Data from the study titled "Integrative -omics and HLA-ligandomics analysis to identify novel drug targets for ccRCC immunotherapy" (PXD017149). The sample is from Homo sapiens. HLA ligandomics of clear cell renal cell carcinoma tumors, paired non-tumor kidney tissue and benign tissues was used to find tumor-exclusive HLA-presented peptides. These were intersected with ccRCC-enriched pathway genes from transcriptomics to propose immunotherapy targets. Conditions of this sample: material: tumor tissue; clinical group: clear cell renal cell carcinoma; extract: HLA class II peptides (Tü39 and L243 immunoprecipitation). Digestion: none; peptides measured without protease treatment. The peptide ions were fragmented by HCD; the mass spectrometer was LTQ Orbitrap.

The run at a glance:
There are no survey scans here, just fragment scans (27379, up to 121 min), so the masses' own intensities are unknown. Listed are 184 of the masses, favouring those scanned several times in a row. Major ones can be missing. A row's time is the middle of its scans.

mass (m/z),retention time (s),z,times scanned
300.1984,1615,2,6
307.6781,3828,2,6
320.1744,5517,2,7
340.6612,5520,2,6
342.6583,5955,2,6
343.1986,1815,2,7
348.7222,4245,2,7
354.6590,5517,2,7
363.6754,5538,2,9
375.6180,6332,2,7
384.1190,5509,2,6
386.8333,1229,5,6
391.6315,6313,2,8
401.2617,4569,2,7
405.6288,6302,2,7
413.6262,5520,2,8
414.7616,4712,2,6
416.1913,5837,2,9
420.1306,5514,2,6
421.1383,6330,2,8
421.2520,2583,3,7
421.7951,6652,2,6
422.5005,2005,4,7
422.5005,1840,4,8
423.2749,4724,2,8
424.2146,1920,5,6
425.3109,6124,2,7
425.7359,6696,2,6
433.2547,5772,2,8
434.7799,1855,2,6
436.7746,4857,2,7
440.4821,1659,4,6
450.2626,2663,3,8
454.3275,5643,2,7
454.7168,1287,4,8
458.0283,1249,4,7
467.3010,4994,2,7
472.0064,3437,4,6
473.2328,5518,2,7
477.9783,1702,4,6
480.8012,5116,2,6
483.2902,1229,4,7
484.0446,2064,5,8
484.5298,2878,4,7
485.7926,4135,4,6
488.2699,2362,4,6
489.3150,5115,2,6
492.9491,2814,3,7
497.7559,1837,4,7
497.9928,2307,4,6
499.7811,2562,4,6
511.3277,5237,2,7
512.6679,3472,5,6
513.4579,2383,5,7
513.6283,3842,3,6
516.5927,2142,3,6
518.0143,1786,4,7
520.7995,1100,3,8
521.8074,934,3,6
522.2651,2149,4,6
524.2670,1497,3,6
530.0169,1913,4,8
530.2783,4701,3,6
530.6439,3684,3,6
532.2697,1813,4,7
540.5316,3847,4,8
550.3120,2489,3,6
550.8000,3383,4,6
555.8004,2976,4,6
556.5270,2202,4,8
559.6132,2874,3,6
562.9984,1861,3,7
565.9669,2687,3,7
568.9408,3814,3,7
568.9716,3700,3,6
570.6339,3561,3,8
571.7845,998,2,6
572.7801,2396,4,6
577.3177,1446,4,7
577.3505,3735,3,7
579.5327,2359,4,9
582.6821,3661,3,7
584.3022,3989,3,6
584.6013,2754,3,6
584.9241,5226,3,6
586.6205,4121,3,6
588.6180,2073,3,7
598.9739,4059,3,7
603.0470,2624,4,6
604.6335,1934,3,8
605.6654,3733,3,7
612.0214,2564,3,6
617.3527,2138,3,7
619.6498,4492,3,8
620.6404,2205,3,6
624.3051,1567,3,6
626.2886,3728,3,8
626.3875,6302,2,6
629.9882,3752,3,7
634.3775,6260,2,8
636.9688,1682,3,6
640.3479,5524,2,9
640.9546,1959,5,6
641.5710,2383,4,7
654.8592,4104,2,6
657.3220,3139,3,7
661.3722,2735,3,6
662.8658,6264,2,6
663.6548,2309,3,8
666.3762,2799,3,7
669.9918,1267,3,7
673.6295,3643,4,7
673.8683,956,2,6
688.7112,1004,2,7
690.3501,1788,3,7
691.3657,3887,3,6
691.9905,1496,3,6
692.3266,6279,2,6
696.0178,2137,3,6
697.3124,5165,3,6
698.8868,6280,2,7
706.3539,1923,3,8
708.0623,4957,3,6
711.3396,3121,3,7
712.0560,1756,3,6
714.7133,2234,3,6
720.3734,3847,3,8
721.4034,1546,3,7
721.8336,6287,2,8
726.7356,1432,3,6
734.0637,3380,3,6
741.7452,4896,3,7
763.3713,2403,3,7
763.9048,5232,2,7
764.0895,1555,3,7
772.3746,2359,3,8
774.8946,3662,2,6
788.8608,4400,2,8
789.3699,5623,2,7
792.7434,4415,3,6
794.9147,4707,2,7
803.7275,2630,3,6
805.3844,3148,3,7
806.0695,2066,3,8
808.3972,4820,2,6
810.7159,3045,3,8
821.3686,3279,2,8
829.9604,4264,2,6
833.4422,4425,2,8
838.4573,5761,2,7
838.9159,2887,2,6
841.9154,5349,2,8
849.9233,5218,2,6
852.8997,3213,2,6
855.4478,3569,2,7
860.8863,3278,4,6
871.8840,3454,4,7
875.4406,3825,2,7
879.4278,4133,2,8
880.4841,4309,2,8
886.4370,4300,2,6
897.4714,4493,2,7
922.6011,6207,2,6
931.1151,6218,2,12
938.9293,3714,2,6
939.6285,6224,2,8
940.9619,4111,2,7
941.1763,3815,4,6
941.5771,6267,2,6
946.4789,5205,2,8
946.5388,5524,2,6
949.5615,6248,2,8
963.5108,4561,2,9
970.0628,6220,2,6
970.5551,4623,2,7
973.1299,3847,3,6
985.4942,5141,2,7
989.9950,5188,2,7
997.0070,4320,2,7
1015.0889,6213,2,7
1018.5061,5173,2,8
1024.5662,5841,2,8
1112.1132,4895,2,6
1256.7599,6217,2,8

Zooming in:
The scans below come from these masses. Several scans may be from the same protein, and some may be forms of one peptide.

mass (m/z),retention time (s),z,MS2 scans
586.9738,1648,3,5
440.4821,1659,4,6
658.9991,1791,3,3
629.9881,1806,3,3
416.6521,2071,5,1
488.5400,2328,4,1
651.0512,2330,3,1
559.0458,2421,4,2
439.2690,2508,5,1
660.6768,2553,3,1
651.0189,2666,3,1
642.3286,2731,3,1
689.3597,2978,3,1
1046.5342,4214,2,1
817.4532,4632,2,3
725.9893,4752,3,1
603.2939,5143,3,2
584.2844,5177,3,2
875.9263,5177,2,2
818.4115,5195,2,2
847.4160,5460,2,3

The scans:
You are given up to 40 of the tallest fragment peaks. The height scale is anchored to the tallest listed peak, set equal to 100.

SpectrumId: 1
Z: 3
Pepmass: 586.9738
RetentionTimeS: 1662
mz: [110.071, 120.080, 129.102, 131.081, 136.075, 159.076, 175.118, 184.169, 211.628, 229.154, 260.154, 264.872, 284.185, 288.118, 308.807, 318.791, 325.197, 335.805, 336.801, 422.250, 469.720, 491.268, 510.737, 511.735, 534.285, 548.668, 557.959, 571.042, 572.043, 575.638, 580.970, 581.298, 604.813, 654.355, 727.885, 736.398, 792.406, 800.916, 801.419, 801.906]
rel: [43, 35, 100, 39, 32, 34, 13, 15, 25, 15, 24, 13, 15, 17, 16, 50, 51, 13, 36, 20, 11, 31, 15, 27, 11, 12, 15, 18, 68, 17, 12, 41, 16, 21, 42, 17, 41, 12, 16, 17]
Candidates:
- SAEFVCKRGYRLSSR [60%]
Protein: Complement factor H-related protein 1 (CFHR1, Q03591), if the peptide is right
Peak labels:
| m/z | ion |
|---|---|
| 120.08 | imm(F) |
| 131.08 | a2 |
| 136.08 | imm(Y) |
| 159.08 | b2 |
| 175.12 | y1 |
| 288.12 | b3 |
| 491.27 | y12^3+ |
| 534.29 | y13^3+ |
| 557.96 | y14^3+ |
| 580.97 | p-H2O^3+ |
| 581.30 | p-NH3^3+ |
| 604.81 | y10-NH3^2+ |
| 654.36 | y11-NH3^2+ |
| 727.89 | y12-NH3^2+ |
| 736.40 | y12^2+ |
| 792.41 | y13-NH3^2+ |
| 800.92 | y13^2+ |
| 801.42 | y13^2+ isotope |

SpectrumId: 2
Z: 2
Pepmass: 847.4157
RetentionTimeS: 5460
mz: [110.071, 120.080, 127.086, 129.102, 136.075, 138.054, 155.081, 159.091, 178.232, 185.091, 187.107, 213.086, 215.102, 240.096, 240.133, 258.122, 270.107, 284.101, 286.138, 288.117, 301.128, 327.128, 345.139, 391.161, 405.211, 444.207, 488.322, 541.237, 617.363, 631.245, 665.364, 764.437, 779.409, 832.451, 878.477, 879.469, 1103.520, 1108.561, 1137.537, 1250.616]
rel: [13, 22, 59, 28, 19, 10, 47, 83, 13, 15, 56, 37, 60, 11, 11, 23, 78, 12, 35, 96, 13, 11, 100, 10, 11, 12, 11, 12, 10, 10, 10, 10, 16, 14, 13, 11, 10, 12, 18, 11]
Candidates:
- DVAWNFEKFLVGPDG [99%]
Protein: Glutathione peroxidase 1 (GPX1, P07203)
Peak labels:
| m/z | ion |
|---|---|
| 120.08 | imm(F) |
| 127.09 | internal-GP-CO |
| 155.08 | internal-GP |
| 159.09 | imm(W) |
| 185.09 | internal-PD-CO |
| 187.11 | a2 |
| 213.09 | internal-PD |
| 215.10 | b2 |
| 258.12 | internal-AW |
| 270.11 | y3-H2O |
| 286.14 | b3 |
| 288.12 | y3 |
| 301.13 | internal-WN |
| 327.13 | y4-H2O |
| 345.14 | y4 |
| 391.16 | internal-NFE |
| 405.21 | internal-FEK |
| 444.21 | y5 |
| 488.32 | internal-KFLV |
| 832.45 | y8 |
| 1108.56 | y10 |
| 1137.54 | b9 |
| 1250.62 | b10 |

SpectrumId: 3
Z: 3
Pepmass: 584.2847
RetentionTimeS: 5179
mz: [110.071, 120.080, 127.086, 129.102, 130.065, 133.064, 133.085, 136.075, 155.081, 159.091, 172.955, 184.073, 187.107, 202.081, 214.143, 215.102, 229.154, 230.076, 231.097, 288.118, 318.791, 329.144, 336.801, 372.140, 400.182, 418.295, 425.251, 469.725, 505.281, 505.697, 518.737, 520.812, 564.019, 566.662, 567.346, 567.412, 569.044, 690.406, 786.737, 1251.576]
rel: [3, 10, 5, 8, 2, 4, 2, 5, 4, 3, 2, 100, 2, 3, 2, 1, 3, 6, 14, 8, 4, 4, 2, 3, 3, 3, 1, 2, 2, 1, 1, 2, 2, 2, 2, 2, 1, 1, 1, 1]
Candidates:
- NDVAWNFEKFLVGPD [90%]
Protein: Glutathione peroxidase 1 (GPX1, P07203)
Peak labels:
| m/z | ion |
|---|---|
| 120.08 | imm(F) |
| 159.09 | imm(W) |
| 202.08 | a2 |
| 230.08 | b2 |
| 231.10 | y2 |
| 288.12 | y3 |
| 329.14 | b3 |
| 400.18 | b4 |
| 1251.58 | b10 |

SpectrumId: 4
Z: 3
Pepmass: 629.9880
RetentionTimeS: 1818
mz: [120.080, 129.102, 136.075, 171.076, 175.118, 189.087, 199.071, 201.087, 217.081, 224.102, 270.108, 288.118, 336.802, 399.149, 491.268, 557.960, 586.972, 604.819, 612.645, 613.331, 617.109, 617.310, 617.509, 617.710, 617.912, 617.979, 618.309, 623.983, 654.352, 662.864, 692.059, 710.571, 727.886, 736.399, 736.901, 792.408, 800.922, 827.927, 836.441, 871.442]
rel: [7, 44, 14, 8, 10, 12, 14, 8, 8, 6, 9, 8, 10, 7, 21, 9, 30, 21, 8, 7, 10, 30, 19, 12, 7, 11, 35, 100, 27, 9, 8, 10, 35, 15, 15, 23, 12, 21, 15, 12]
Candidates:
- ESAEFVCKRGYRLSSR [90%]
Protein: Complement factor H-related protein 1 (CFHR1, Q03591)
Peak labels:
| m/z | ion |
|---|---|
| 120.08 | imm(F) |
| 136.08 | imm(Y) |
| 175.12 | y1 |
| 189.09 | a2 |
| 199.07 | b2-H2O |
| 201.09 | internal-AE |
| 217.08 | b2 |
| 270.11 | b3-H2O |
| 288.12 | b3 |
| 399.15 | b4-H2O |
| 557.96 | y14^3+ |
| 586.97 | y15^3+ |
| 604.82 | y10-NH3^2+ |
| 613.33 | y10^2+ |
| 623.98 | p-H2O^3+ |
| 654.35 | y11-NH3^2+ |
| 662.86 | y11^2+ |
| 727.89 | y12-NH3^2+ |
| 736.40 | y12^2+ |
| 736.90 | y12^2+ isotope |
| 792.41 | y13-NH3^2+ |
| 800.92 | y13^2+ |
| 827.93 | y14-NH3^2+ |
| 836.44 | y14^2+ |
| 871.44 | y15-NH3^2+ |

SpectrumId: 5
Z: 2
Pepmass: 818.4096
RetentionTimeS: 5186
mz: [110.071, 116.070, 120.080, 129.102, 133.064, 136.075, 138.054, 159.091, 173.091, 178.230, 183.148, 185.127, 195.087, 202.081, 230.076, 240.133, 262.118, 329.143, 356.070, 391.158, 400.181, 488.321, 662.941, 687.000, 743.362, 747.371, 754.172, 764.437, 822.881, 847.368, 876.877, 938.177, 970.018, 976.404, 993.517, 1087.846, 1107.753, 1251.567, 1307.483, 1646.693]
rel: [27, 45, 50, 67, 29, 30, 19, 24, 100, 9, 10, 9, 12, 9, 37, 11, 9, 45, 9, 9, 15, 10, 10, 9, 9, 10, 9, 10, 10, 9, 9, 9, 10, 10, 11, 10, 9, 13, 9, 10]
Relative to scan 3, this peptide measures about 115.03 Da lighter. Recurring here: that scan's b2, b3, b4 and b10. Moved by the same mass: that scan's y2 to 116.07 (y1 here), y3 to 173.09 (y2 here).
Candidates:
- NDVAWNFEKFLVGP [99%]
Protein: Glutathione peroxidase 1 (GPX1, P07203)
Peak labels:
| m/z | ion |
|---|---|
| 116.07 | y1 |
| 120.08 | imm(F) |
| 159.09 | imm(W) |
| 173.09 | y2 |
| 202.08 | a2 |
| 230.08 | b2 |
| 262.12 | internal-NF |
| 329.14 | b3 |
| 391.16 | internal-NFE |
| 400.18 | b4 |
| 488.32 | internal-KFLV |
| 847.37 | b7 |
| 976.40 | b8 |
| 1251.57 | b10 |

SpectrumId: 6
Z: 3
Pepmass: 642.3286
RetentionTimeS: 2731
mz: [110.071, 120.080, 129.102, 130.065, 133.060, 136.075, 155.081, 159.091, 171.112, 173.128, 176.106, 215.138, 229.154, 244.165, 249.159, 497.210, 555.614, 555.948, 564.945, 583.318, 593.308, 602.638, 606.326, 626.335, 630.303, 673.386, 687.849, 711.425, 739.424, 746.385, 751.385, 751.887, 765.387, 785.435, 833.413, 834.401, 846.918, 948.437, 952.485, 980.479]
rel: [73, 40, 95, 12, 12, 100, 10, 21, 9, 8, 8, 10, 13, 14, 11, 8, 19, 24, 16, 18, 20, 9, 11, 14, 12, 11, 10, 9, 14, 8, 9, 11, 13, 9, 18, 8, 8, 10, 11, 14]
Candidates:
- LPRTDYSFHKFHYLT [90%]
Protein: HLA class II histocompatibility antigen, DP alpha 1 chain (HLA-DPA1, P20036)
Peak labels:
| m/z | ion |
|---|---|
| 110.07 | imm(H) |
| 120.08 | imm(F) |
| 136.08 | imm(Y) |
| 215.14 | y2-H2O |
| 583.32 | b5 |
| 687.85 | b11-H2O^2+ |
| 746.39 | b6 |
| 765.39 | b12^2+ |
| 833.41 | b7 |
| 846.92 | b13^2+ |
| 952.49 | a8 |
| 980.48 | b8 |

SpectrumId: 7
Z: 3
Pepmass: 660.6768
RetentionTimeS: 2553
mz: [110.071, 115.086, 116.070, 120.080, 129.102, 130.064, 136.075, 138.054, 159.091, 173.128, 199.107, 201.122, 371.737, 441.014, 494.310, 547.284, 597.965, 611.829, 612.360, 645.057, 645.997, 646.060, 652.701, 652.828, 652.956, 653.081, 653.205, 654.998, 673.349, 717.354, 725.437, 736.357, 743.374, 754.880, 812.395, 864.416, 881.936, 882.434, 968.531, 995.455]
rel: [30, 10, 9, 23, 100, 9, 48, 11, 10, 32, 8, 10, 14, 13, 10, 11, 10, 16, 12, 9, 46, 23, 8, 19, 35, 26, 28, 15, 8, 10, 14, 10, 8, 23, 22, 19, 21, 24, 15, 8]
Candidates:
- TVRDYTQMNELQRRLG [99%]
Protein: Glutathione peroxidase 1 (GPX1, P07203)
Peak labels:
| m/z | ion |
|---|---|
| 136.08 | imm(Y) |
| 173.13 | a2 |
| 201.12 | b2 |
| 371.74 | y6^2+ |
| 655.00 | p-NH3^3+ |
| 673.35 | y11^2+ |
| 725.44 | y6-NH3 |
| 736.36 | b6 |
| 754.88 | y12^2+ |
| 812.40 | y13^2+ |
| 864.42 | b7 |
| 881.94 | y14-NH3^2+ |
| 882.43 | y14-NH3^2+ isotope |
| 995.46 | b8 |

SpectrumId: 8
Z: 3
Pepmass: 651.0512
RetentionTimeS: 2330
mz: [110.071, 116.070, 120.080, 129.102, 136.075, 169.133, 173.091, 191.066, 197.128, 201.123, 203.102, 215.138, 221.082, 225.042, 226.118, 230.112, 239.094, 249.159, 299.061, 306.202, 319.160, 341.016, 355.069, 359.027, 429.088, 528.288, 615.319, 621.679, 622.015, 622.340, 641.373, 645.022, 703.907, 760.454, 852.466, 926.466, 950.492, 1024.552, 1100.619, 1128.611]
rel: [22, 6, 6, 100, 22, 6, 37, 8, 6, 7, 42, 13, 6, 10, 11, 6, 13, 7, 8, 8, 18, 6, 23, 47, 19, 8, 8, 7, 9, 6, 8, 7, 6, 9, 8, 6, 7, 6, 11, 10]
Candidates:
- INKKIYKIGQGYLIKDG [90%]
Protein: Large ribosomal subunit protein uL3 (RPL3, P39023)
Peak labels:
| m/z | ion |
|---|---|
| 136.08 | imm(Y) |
| 191.07 | y2 |
| 319.16 | y3 |
| 703.91 | b12^2+ |
| 760.45 | b13^2+ |
| 950.49 | y9 |

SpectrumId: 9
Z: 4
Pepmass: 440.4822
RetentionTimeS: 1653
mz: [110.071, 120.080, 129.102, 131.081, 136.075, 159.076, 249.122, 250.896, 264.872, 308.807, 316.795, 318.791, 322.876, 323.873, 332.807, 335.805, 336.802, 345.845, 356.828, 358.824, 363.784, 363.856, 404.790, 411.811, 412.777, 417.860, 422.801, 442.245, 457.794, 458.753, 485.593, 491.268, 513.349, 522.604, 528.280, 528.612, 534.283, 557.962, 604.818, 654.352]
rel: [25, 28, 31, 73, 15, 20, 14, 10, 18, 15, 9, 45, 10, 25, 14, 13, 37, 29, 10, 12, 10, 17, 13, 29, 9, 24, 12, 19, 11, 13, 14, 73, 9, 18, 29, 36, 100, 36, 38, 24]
Candidates:
- SAEFVCKRGYRLSSR [85%]
Protein: Complement factor H-related protein 1 (CFHR1, Q03591)
Peak labels:
| m/z | ion |
|---|---|
| 120.08 | imm(F) |
| 131.08 | a2 |
| 136.08 | imm(Y) |
| 159.08 | b2 |
| 442.25 | y11^3+ |
| 491.27 | y12^3+ |
| 534.28 | y13^3+ |
| 557.96 | y14^3+ |
| 604.82 | y10-NH3^2+ |
| 654.35 | y11-NH3^2+ |

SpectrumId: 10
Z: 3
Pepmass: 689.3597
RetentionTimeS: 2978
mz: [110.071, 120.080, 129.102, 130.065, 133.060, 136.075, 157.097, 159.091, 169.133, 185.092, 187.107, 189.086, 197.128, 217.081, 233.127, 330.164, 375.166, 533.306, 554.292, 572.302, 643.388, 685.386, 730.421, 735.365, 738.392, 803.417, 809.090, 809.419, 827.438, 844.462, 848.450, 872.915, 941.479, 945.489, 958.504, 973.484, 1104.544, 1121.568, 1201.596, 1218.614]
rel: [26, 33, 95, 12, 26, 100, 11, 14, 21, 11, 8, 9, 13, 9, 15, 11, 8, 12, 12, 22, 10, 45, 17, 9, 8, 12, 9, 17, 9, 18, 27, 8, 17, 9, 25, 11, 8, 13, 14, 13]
Candidates:
- DTVKQIYPYNNSQRLLN [99%]
Protein: Pseudokinase FAM20A (FAM20A, Q96MK3)
Peak labels:
| m/z | ion |
|---|---|
| 133.06 | y1 |
| 136.08 | imm(Y) |
| 189.09 | a2 |
| 217.08 | b2 |
| 375.17 | internal-PYN |
| 533.31 | internal-KQIY |
| 554.29 | b5-H2O |
| 572.30 | b5 |
| 643.39 | y5 |
| 685.39 | b6 |
| 730.42 | y6 |
| 827.44 | y7-NH3 |
| 844.46 | y7 |
| 848.45 | b7 |
| 941.48 | y8-NH3 |
| 958.50 | y8 |
| 1104.54 | y9-NH3 |
| 1121.57 | y9 |
| 1201.60 | y10-NH3 |
| 1218.61 | y10 |

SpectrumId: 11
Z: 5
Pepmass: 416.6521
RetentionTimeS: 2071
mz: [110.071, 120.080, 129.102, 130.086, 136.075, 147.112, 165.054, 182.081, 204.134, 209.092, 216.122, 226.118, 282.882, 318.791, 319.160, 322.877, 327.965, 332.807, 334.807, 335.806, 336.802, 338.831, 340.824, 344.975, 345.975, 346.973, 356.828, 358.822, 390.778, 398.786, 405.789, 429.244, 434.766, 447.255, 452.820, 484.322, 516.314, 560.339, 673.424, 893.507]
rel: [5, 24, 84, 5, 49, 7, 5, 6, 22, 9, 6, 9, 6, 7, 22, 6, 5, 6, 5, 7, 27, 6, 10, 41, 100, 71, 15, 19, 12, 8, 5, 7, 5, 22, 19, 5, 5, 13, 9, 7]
Candidates:
- INKKIYKIGQGYLIKDGK [90%]
Protein: Large ribosomal subunit protein uL3 (RPL3, P39023)
Peak labels:
| m/z | ion |
|---|---|
| 129.10 | y1-H2O |
| 130.09 | y1-NH3 |
| 136.08 | imm(Y) |
| 147.11 | y1 |
| 204.13 | y2 |
| 319.16 | y3 |
| 429.24 | y4-H2O |
| 447.26 | y4 |
| 484.32 | b4 |
| 560.34 | y5 |
| 673.42 | y6 |
| 893.51 | y8 |

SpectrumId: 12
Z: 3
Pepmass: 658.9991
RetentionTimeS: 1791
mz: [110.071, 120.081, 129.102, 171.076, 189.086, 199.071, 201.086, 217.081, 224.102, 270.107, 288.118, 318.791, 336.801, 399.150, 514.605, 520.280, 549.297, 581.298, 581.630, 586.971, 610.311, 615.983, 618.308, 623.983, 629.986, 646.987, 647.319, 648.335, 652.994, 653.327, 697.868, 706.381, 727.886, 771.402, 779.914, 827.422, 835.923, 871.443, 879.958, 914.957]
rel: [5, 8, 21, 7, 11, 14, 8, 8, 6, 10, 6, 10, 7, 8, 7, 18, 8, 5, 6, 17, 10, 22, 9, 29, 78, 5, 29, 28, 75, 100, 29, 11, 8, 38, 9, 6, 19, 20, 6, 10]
Relative to scan 4, this peptide measures about 87.03 Da heavier. Recurring here: that scan's b2 and b3. Shifted by that mass, divided by the ion's charge: that scan's y11^2+ to 706.38 (y12^2+ here), y12^2+ to 779.91 (y13^2+ here), y14^2+ to 879.96 (y15^2+ here), y14^3+ to 586.97 (y15^3+ here), y15^3+ to 615.98 (y16^3+ here).
Candidates:
- ESAEFVCKRGYRLSSRS [90%]
Protein: Complement factor H-related protein 1 (CFHR1, Q03591)
Peak labels:
| m/z | ion |
|---|---|
| 120.08 | imm(F) |
| 189.09 | a2 |
| 199.07 | b2-H2O |
| 201.09 | internal-AE |
| 217.08 | b2 |
| 270.11 | b3-H2O |
| 288.12 | b3 |
| 399.15 | b4-H2O |
| 549.30 | y5 |
| 586.97 | y15^3+ |
| 615.98 | y16^3+ |
| 648.34 | y11-NH3^2+ |
| 652.99 | p-H2O^3+ |
| 653.33 | p-NH3^3+ |
| 697.87 | y12-NH3^2+ |
| 706.38 | y12^2+ |
| 771.40 | y13-NH3^2+ |
| 779.91 | y13^2+ |
| 835.92 | y14-NH3^2+ |
| 871.44 | y15-NH3^2+ |
| 879.96 | y15^2+ |
| 914.96 | y16-NH3^2+ |

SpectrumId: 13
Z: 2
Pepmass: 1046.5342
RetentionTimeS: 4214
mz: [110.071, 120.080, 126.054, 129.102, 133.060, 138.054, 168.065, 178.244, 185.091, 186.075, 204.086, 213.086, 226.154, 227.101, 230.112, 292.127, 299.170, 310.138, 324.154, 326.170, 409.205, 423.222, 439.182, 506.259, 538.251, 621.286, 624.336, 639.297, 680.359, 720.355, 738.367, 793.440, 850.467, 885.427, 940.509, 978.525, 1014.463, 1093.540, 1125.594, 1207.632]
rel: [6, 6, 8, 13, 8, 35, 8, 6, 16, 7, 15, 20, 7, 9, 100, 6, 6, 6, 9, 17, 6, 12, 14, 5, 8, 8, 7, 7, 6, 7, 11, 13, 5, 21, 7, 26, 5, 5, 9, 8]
Candidates:
- DPPEVTVFPKEPVELGQPN [99%]
Protein: HLA class II histocompatibility antigen, DP alpha 1 chain (HLA-DPA1, P20036)
Peak labels:
| m/z | ion |
|---|---|
| 120.08 | imm(F) |
| 133.06 | y1 |
| 185.09 | a2 |
| 213.09 | b2 |
| 226.15 | internal-PK |
| 227.10 | internal-PE |
| 230.11 | y2 |
| 292.13 | b3-H2O |
| 299.17 | internal-LGQ |
| 310.14 | b3 |
| 324.15 | internal-PPE |
| 326.17 | internal-PEV |
| 423.22 | internal-PPEV |
| 439.18 | b4 |
| 538.25 | b5 |
| 621.29 | b6-H2O |
| 624.34 | internal-PVELGQ |
| 639.30 | b6 |
| 680.36 | internal-PKEPVE |
| 720.36 | b7-H2O |
| 738.37 | b7 |
| 885.43 | b8 |
| 1093.54 | b10-NH3 |
| 1207.63 | y11 |

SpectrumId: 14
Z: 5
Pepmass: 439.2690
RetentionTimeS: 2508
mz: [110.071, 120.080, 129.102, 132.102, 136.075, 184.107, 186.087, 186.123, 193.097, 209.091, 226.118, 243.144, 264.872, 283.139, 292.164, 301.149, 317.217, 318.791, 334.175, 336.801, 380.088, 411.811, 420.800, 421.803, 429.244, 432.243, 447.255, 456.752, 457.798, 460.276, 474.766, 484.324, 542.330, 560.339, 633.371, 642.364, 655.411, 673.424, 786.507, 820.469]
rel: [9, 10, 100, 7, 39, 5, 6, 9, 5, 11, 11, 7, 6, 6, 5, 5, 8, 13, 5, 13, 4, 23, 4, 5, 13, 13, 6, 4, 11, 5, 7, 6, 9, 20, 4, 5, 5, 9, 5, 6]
Compared with scan 11, the neutral mass is about 113.08 Da heavier. The peaks in common include that scan's b4. Shifted by that mass: scan 11's y2 to 317.22 (y3 here), y3 to 432.24 (y4 here), y4 to 560.34 (y5 here), y5 to 673.42 (y6 here), y6 to 786.51 (y7 here).
Candidates:
- INKKIYKIGQGYLIKDGKL [85%]
- NKKIYKIGQGYLIKDGKLI [5%]
The evidence is split between these peptides.
Protein: Large ribosomal subunit protein uL3 (RPL3, P39023)
Peak labels, taking the likeliest candidate:
| m/z | ion |
|---|---|
| 132.10 | y1 |
| 136.08 | imm(Y) |
| 301.15 | internal-KDG |
| 317.22 | y3 |
| 334.18 | internal-GYL |
| 429.24 | internal-KDGK |
| 432.24 | y4 |
| 484.32 | b4 |
| 542.33 | y5-H2O |
| 560.34 | y5 |
| 655.41 | y6-H2O |
| 673.42 | y6 |
| 786.51 | y7 |

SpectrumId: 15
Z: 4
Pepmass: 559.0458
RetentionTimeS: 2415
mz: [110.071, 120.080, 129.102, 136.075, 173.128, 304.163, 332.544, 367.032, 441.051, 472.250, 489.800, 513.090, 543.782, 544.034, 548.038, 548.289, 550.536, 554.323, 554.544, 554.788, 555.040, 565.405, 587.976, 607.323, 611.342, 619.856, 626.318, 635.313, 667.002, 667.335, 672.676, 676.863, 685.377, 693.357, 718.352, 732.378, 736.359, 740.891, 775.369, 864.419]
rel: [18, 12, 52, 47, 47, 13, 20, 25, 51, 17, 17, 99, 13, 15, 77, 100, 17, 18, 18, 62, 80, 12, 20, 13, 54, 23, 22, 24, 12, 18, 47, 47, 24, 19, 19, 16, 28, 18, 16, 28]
Candidates:
- TVRDYTQMNELQRRLGPR [90%]
Protein: Glutathione peroxidase 1 (GPX1, P07203)
Peak labels:
| m/z | ion |
|---|---|
| 136.08 | imm(Y) |
| 173.13 | a2 |
| 332.54 | y8^3+ |
| 472.25 | b4 |
| 489.80 | y8-NH3^2+ |
| 554.32 | y9-NH3^2+ |
| 554.54 | p-H2O^4+ |
| 554.79 | p-NH3^4+ |
| 555.04 | p-NH3^4+ isotope |
| 587.98 | y14^3+ |
| 607.32 | a5 |
| 611.34 | y10-NH3^2+ |
| 619.86 | y10^2+ |
| 626.32 | y15^3+ |
| 635.31 | b5 |
| 676.86 | y11-NH3^2+ |
| 685.38 | y11^2+ |
| 718.35 | b6-H2O |
| 736.36 | b6 |
| 740.89 | y12-NH3^2+ |
| 864.42 | b7 |

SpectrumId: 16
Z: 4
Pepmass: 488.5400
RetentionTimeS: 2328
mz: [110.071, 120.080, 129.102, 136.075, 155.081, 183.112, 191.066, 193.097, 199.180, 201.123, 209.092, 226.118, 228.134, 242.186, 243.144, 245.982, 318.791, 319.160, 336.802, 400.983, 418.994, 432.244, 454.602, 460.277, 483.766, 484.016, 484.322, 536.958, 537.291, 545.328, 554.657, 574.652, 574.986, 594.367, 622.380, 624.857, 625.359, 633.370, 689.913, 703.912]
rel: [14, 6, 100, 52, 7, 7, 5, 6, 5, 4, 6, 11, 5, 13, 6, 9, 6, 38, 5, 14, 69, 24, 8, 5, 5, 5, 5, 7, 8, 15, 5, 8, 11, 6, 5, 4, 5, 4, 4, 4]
The same neutral mass as scan 8, at another charge and at about the same time. Recurring here: scan 8's b12^2+, y2 and y3.
Candidates:
- INKKIYKIGQGYLIKDG [90%]
Protein: Large ribosomal subunit protein uL3 (RPL3, P39023)
Peak labels:
| m/z | ion |
|---|---|
| 136.08 | imm(Y) |
| 191.07 | y2 |
| 228.13 | b2 |
| 319.16 | y3 |
| 432.24 | y4 |
| 484.32 | b4 |
| 545.33 | y5 |
| 622.38 | b11^2+ |
| 703.91 | b12^2+ |

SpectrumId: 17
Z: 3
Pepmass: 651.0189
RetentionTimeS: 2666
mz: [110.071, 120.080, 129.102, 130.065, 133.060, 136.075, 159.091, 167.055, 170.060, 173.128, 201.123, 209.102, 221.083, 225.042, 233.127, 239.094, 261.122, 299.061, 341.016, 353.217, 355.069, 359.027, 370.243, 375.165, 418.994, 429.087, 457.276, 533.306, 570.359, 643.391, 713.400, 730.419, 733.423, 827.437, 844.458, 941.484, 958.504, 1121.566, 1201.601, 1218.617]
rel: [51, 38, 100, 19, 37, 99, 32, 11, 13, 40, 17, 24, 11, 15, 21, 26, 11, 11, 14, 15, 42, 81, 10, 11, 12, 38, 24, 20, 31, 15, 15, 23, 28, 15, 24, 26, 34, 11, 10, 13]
Compared with scan 10, this peptide measures about 115.02 Da lighter. The peaks in common include scan 10's y1, y5, y6, y7, y8, y9 and y10. Shifted by that mass: that scan's b5 to 457.28 (b4 here), b6 to 570.36 (b5 here), b7 to 733.42 (b6 here).
Candidates:
- TVKQIYPYNNSQRLLN [99%]
Protein: Pseudokinase FAM20A (FAM20A, Q96MK3)
Peak labels:
| m/z | ion |
|---|---|
| 133.06 | y1 |
| 136.08 | imm(Y) |
| 173.13 | a2 |
| 201.12 | b2 |
| 233.13 | internal-YP-CO |
| 261.12 | internal-YP |
| 370.24 | internal-KQI |
| 375.17 | internal-PYN |
| 457.28 | b4 |
| 533.31 | internal-KQIY |
| 570.36 | b5 |
| 643.39 | y5 |
| 730.42 | y6 |
| 733.42 | b6 |
| 827.44 | y7-NH3 |
| 844.46 | y7 |
| 941.48 | y8-NH3 |
| 958.50 | y8 |
| 1121.57 | y9 |
| 1201.60 | y10-NH3 |
| 1218.62 | y10 |

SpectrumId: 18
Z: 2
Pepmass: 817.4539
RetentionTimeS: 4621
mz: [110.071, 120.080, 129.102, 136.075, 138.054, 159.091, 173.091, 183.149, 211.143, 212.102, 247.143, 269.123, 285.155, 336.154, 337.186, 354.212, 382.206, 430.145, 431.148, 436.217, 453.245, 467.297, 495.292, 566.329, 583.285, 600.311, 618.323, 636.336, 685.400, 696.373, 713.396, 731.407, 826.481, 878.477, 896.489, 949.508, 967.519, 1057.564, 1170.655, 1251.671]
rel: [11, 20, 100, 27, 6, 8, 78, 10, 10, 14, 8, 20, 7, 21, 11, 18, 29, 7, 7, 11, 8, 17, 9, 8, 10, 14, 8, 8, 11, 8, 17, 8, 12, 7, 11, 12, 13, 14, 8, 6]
Candidates:
- LPNGLAFISSGLKYPG [95%]
Protein: Serum paraoxonase/arylesterase 1 (PON1, P27169)
Peak labels:
| m/z | ion |
|---|---|
| 120.08 | imm(F) |
| 136.08 | imm(Y) |
| 173.09 | y2 |
| 183.15 | a2 |
| 211.14 | b2 |
| 212.10 | internal-PN |
| 269.12 | internal-PNG |
| 285.16 | internal-NGL |
| 336.15 | y3 |
| 354.21 | a4 |
| 382.21 | b4 |
| 453.25 | internal-PNGLA |
| 467.30 | a5 |
| 495.29 | b5 |
| 566.33 | b6 |
| 600.31 | internal-PNGLAF |
| 685.40 | a7 |
| 696.37 | b7-NH3 |
| 713.40 | b7 |
| 731.41 | b14^2+ |
| 826.48 | b8 |
| 896.49 | b9-NH3 |
| 1057.56 | b11 |
| 1170.66 | b12 |

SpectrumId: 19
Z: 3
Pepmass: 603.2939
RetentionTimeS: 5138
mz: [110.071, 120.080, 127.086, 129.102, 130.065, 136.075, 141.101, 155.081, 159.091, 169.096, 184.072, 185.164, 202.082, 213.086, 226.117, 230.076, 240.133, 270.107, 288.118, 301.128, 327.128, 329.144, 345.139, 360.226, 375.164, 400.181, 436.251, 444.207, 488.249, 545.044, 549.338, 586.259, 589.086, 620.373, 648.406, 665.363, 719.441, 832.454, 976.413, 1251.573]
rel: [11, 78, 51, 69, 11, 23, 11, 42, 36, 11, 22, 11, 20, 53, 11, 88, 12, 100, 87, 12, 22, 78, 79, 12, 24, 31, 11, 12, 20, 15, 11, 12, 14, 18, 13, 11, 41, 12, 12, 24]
Compared with scan 3, this peptide measures about 57.03 Da heavier. Recurring here: scan 3's b2, b3, b4 and b10. Shifted by that mass: that scan's y2 to 288.12 (y3 here), y3 to 345.14 (y4 here).
Candidates:
- NDVAWNFEKFLVGPDG [99%]
Protein: Glutathione peroxidase 1 (GPX1, P07203)
Peak labels:
| m/z | ion |
|---|---|
| 120.08 | imm(F) |
| 127.09 | internal-GP-CO |
| 155.08 | internal-GP |
| 159.09 | imm(W) |
| 202.08 | a2 |
| 213.09 | internal-PD |
| 230.08 | b2 |
| 270.11 | y3-H2O |
| 288.12 | y3 |
| 301.13 | internal-WN |
| 327.13 | y4-H2O |
| 329.14 | b3 |
| 345.14 | y4 |
| 360.23 | internal-FLV |
| 400.18 | b4 |
| 444.21 | y5 |
| 586.26 | b5 |
| 832.45 | y8 |
| 976.41 | b8 |
| 1251.57 | b10 |

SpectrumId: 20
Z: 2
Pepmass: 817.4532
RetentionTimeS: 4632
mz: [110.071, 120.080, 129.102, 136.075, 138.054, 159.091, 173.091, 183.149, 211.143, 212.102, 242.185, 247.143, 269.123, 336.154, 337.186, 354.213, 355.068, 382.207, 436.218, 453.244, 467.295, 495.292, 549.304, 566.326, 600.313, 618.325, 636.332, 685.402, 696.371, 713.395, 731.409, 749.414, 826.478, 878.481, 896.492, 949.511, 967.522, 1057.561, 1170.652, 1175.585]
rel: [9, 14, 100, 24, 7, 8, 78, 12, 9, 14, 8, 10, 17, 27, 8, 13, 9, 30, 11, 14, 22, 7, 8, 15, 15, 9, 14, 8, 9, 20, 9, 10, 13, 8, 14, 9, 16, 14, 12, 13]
The same precursor as scan 18 and at about the same time. The peaks in common include scan 18's b6, b7, b8, b11, b12, b14^2+, y2 and y3.
Candidates:
- LPNGLAFISSGLKYPG [95%]
Protein: Serum paraoxonase/arylesterase 1 (PON1, P27169)
Peak labels:
| m/z | ion |
|---|---|
| 120.08 | imm(F) |
| 136.08 | imm(Y) |
| 173.09 | y2 |
| 183.15 | a2 |
| 211.14 | b2 |
| 212.10 | internal-PN |
| 242.19 | internal-LK |
| 269.12 | internal-PNG |
| 336.15 | y3 |
| 354.21 | a4 |
| 382.21 | b4 |
| 453.24 | internal-PNGLA |
| 467.30 | a5 |
| 495.29 | b5 |
| 549.30 | b6-NH3 |
| 566.33 | b6 |
| 600.31 | internal-PNGLAF |
| 685.40 | a7 |
| 696.37 | b7-NH3 |
| 713.40 | b7 |
| 731.41 | b14^2+ |
| 826.48 | b8 |
| 896.49 | b9-NH3 |
| 1057.56 | b11 |
| 1170.65 | b12 |

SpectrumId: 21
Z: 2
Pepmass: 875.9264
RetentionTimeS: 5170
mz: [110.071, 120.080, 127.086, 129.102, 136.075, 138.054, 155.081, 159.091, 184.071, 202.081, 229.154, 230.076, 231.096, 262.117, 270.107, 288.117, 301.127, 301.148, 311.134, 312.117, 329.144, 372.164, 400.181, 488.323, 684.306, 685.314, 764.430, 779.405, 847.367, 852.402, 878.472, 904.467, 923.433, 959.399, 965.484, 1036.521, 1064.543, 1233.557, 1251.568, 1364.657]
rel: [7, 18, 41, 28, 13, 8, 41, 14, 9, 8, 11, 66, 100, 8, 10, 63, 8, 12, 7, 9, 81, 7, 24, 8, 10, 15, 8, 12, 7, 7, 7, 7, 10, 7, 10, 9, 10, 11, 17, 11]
Same neutral mass as scan 3, at another charge and at about the same time. Recurring here: scan 3's b2, b3, b4, b10, y2 and y3.
Candidates:
- NDVAWNFEKFLVGPD [99%]
Protein: Glutathione peroxidase 1 (GPX1, P07203)
Peak labels:
| m/z | ion |
|---|---|
| 120.08 | imm(F) |
| 127.09 | internal-GP-CO |
| 155.08 | internal-GP |
| 159.09 | imm(W) |
| 202.08 | a2 |
| 230.08 | b2 |
| 231.10 | y2 |
| 262.12 | internal-NF |
| 270.11 | y3-H2O |
| 288.12 | y3 |
| 301.13 | internal-WN |
| 301.15 | a3 |
| 311.13 | b3-H2O |
| 312.12 | b3-NH3 |
| 329.14 | b3 |
| 372.16 | internal-AWN |
| 400.18 | b4 |
| 488.32 | internal-KFLV |
| 847.37 | b7 |
| 904.47 | y8 |
| 1233.56 | b10-H2O |
| 1251.57 | b10 |
| 1364.66 | b11 |

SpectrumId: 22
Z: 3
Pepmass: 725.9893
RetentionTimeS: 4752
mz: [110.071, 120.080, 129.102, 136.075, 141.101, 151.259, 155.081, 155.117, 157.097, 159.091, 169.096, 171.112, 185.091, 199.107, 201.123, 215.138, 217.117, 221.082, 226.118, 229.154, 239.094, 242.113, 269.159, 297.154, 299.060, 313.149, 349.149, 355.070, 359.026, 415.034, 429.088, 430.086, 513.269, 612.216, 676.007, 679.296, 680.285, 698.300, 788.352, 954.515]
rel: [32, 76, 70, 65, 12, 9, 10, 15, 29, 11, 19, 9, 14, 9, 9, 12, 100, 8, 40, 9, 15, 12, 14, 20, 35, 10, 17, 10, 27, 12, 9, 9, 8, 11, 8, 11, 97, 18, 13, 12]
Candidates: no reliable match

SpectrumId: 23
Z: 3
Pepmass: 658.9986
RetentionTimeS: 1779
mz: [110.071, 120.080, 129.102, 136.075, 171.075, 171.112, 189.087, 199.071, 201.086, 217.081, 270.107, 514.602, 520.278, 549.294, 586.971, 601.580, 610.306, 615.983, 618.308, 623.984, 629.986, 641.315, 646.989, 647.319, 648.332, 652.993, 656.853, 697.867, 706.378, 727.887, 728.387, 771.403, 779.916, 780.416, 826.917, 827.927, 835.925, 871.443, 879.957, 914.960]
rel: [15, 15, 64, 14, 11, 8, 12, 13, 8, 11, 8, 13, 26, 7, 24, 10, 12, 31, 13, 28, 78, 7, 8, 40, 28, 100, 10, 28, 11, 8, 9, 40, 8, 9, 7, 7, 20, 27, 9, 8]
The same precursor as scan 12 and at about the same time. The peaks in common include scan 12's b2, y5, y12^2+, y13^2+, y15^2+, y15^3+ and y16^3+.
Candidates:
- ESAEFVCKRGYRLSSRS [90%]
Protein: Complement factor H-related protein 1 (CFHR1, Q03591)
Peak labels:
| m/z | ion |
|---|---|
| 120.08 | imm(F) |
| 136.08 | imm(Y) |
| 189.09 | a2 |
| 199.07 | b2-H2O |
| 201.09 | internal-AE |
| 217.08 | b2 |
| 270.11 | b3-H2O |
| 549.29 | y5 |
| 586.97 | y15^3+ |
| 615.98 | y16^3+ |
| 648.33 | y11-NH3^2+ |
| 652.99 | p-H2O^3+ |
| 656.85 | y11^2+ |
| 697.87 | y12-NH3^2+ |
| 706.38 | y12^2+ |
| 771.40 | y13-NH3^2+ |
| 779.92 | y13^2+ |
| 780.42 | y13^2+ isotope |
| 835.93 | y14-NH3^2+ |
| 871.44 | y15-NH3^2+ |
| 879.96 | y15^2+ |
| 914.96 | y16-NH3^2+ |

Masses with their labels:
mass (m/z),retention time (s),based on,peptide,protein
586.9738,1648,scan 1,SAEFVCKRGYRLSSR (uncertain),"CFHR1, if the peptide is right"
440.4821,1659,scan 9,SAEFVCKRGYRLSSR,CFHR1
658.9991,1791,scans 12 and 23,ESAEFVCKRGYRLSSRS,CFHR1
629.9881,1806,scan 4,ESAEFVCKRGYRLSSR,CFHR1
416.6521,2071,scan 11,INKKIYKIGQGYLIKDGK,RPL3
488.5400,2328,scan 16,INKKIYKIGQGYLIKDG,RPL3
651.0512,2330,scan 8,INKKIYKIGQGYLIKDG,RPL3
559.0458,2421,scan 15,TVRDYTQMNELQRRLGPR,GPX1
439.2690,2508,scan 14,INKKIYKIGQGYLIKDGKL,RPL3
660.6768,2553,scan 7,TVRDYTQMNELQRRLG,GPX1
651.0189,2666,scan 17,TVKQIYPYNNSQRLLN,FAM20A
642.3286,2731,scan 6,LPRTDYSFHKFHYLT,HLA-DPA1
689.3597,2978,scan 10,DTVKQIYPYNNSQRLLN,FAM20A
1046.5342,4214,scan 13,DPPEVTVFPKEPVELGQPN,HLA-DPA1
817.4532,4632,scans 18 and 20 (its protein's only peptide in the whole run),LPNGLAFISSGLKYPG,PON1 (rests on one peptide)
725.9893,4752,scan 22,not assigned,-
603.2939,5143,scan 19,NDVAWNFEKFLVGPDG,GPX1
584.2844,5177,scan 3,NDVAWNFEKFLVGPD,GPX1
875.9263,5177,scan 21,NDVAWNFEKFLVGPD,GPX1
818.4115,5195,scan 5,NDVAWNFEKFLVGP,GPX1
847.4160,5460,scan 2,DVAWNFEKFLVGPDG,GPX1

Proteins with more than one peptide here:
- Scans 2, 3, 5, 7, 15, 19 and 21: 6 peptides of Glutathione peroxidase 1 (GPX1, P07203). These scans cover residues 52-69 and 158-173 of its 203 residues.
- Scans 4, 9, 12 and 23: 3 peptides of Complement factor H-related protein 1 (CFHR1, Q03591). These scans cover residues 294-310 of its 330 residues. Scan 1 may belong here too.
- Scans 6 and 13: 2 peptides of HLA class II histocompatibility antigen, DP alpha 1 chain (HLA-DPA1, P20036). These scans cover residues 116-134 and 169-183 of its 260 residues.
- Scans 8, 11, 14 and 16: 3 peptides of Large ribosomal subunit protein uL3 (RPL3, P39023). These scans cover residues 280-298 of its 403 residues.
- Scans 10 and 17: 2 peptides of Pseudokinase FAM20A (FAM20A, Q96MK3). These scans cover residues 379-395 of its 541 residues.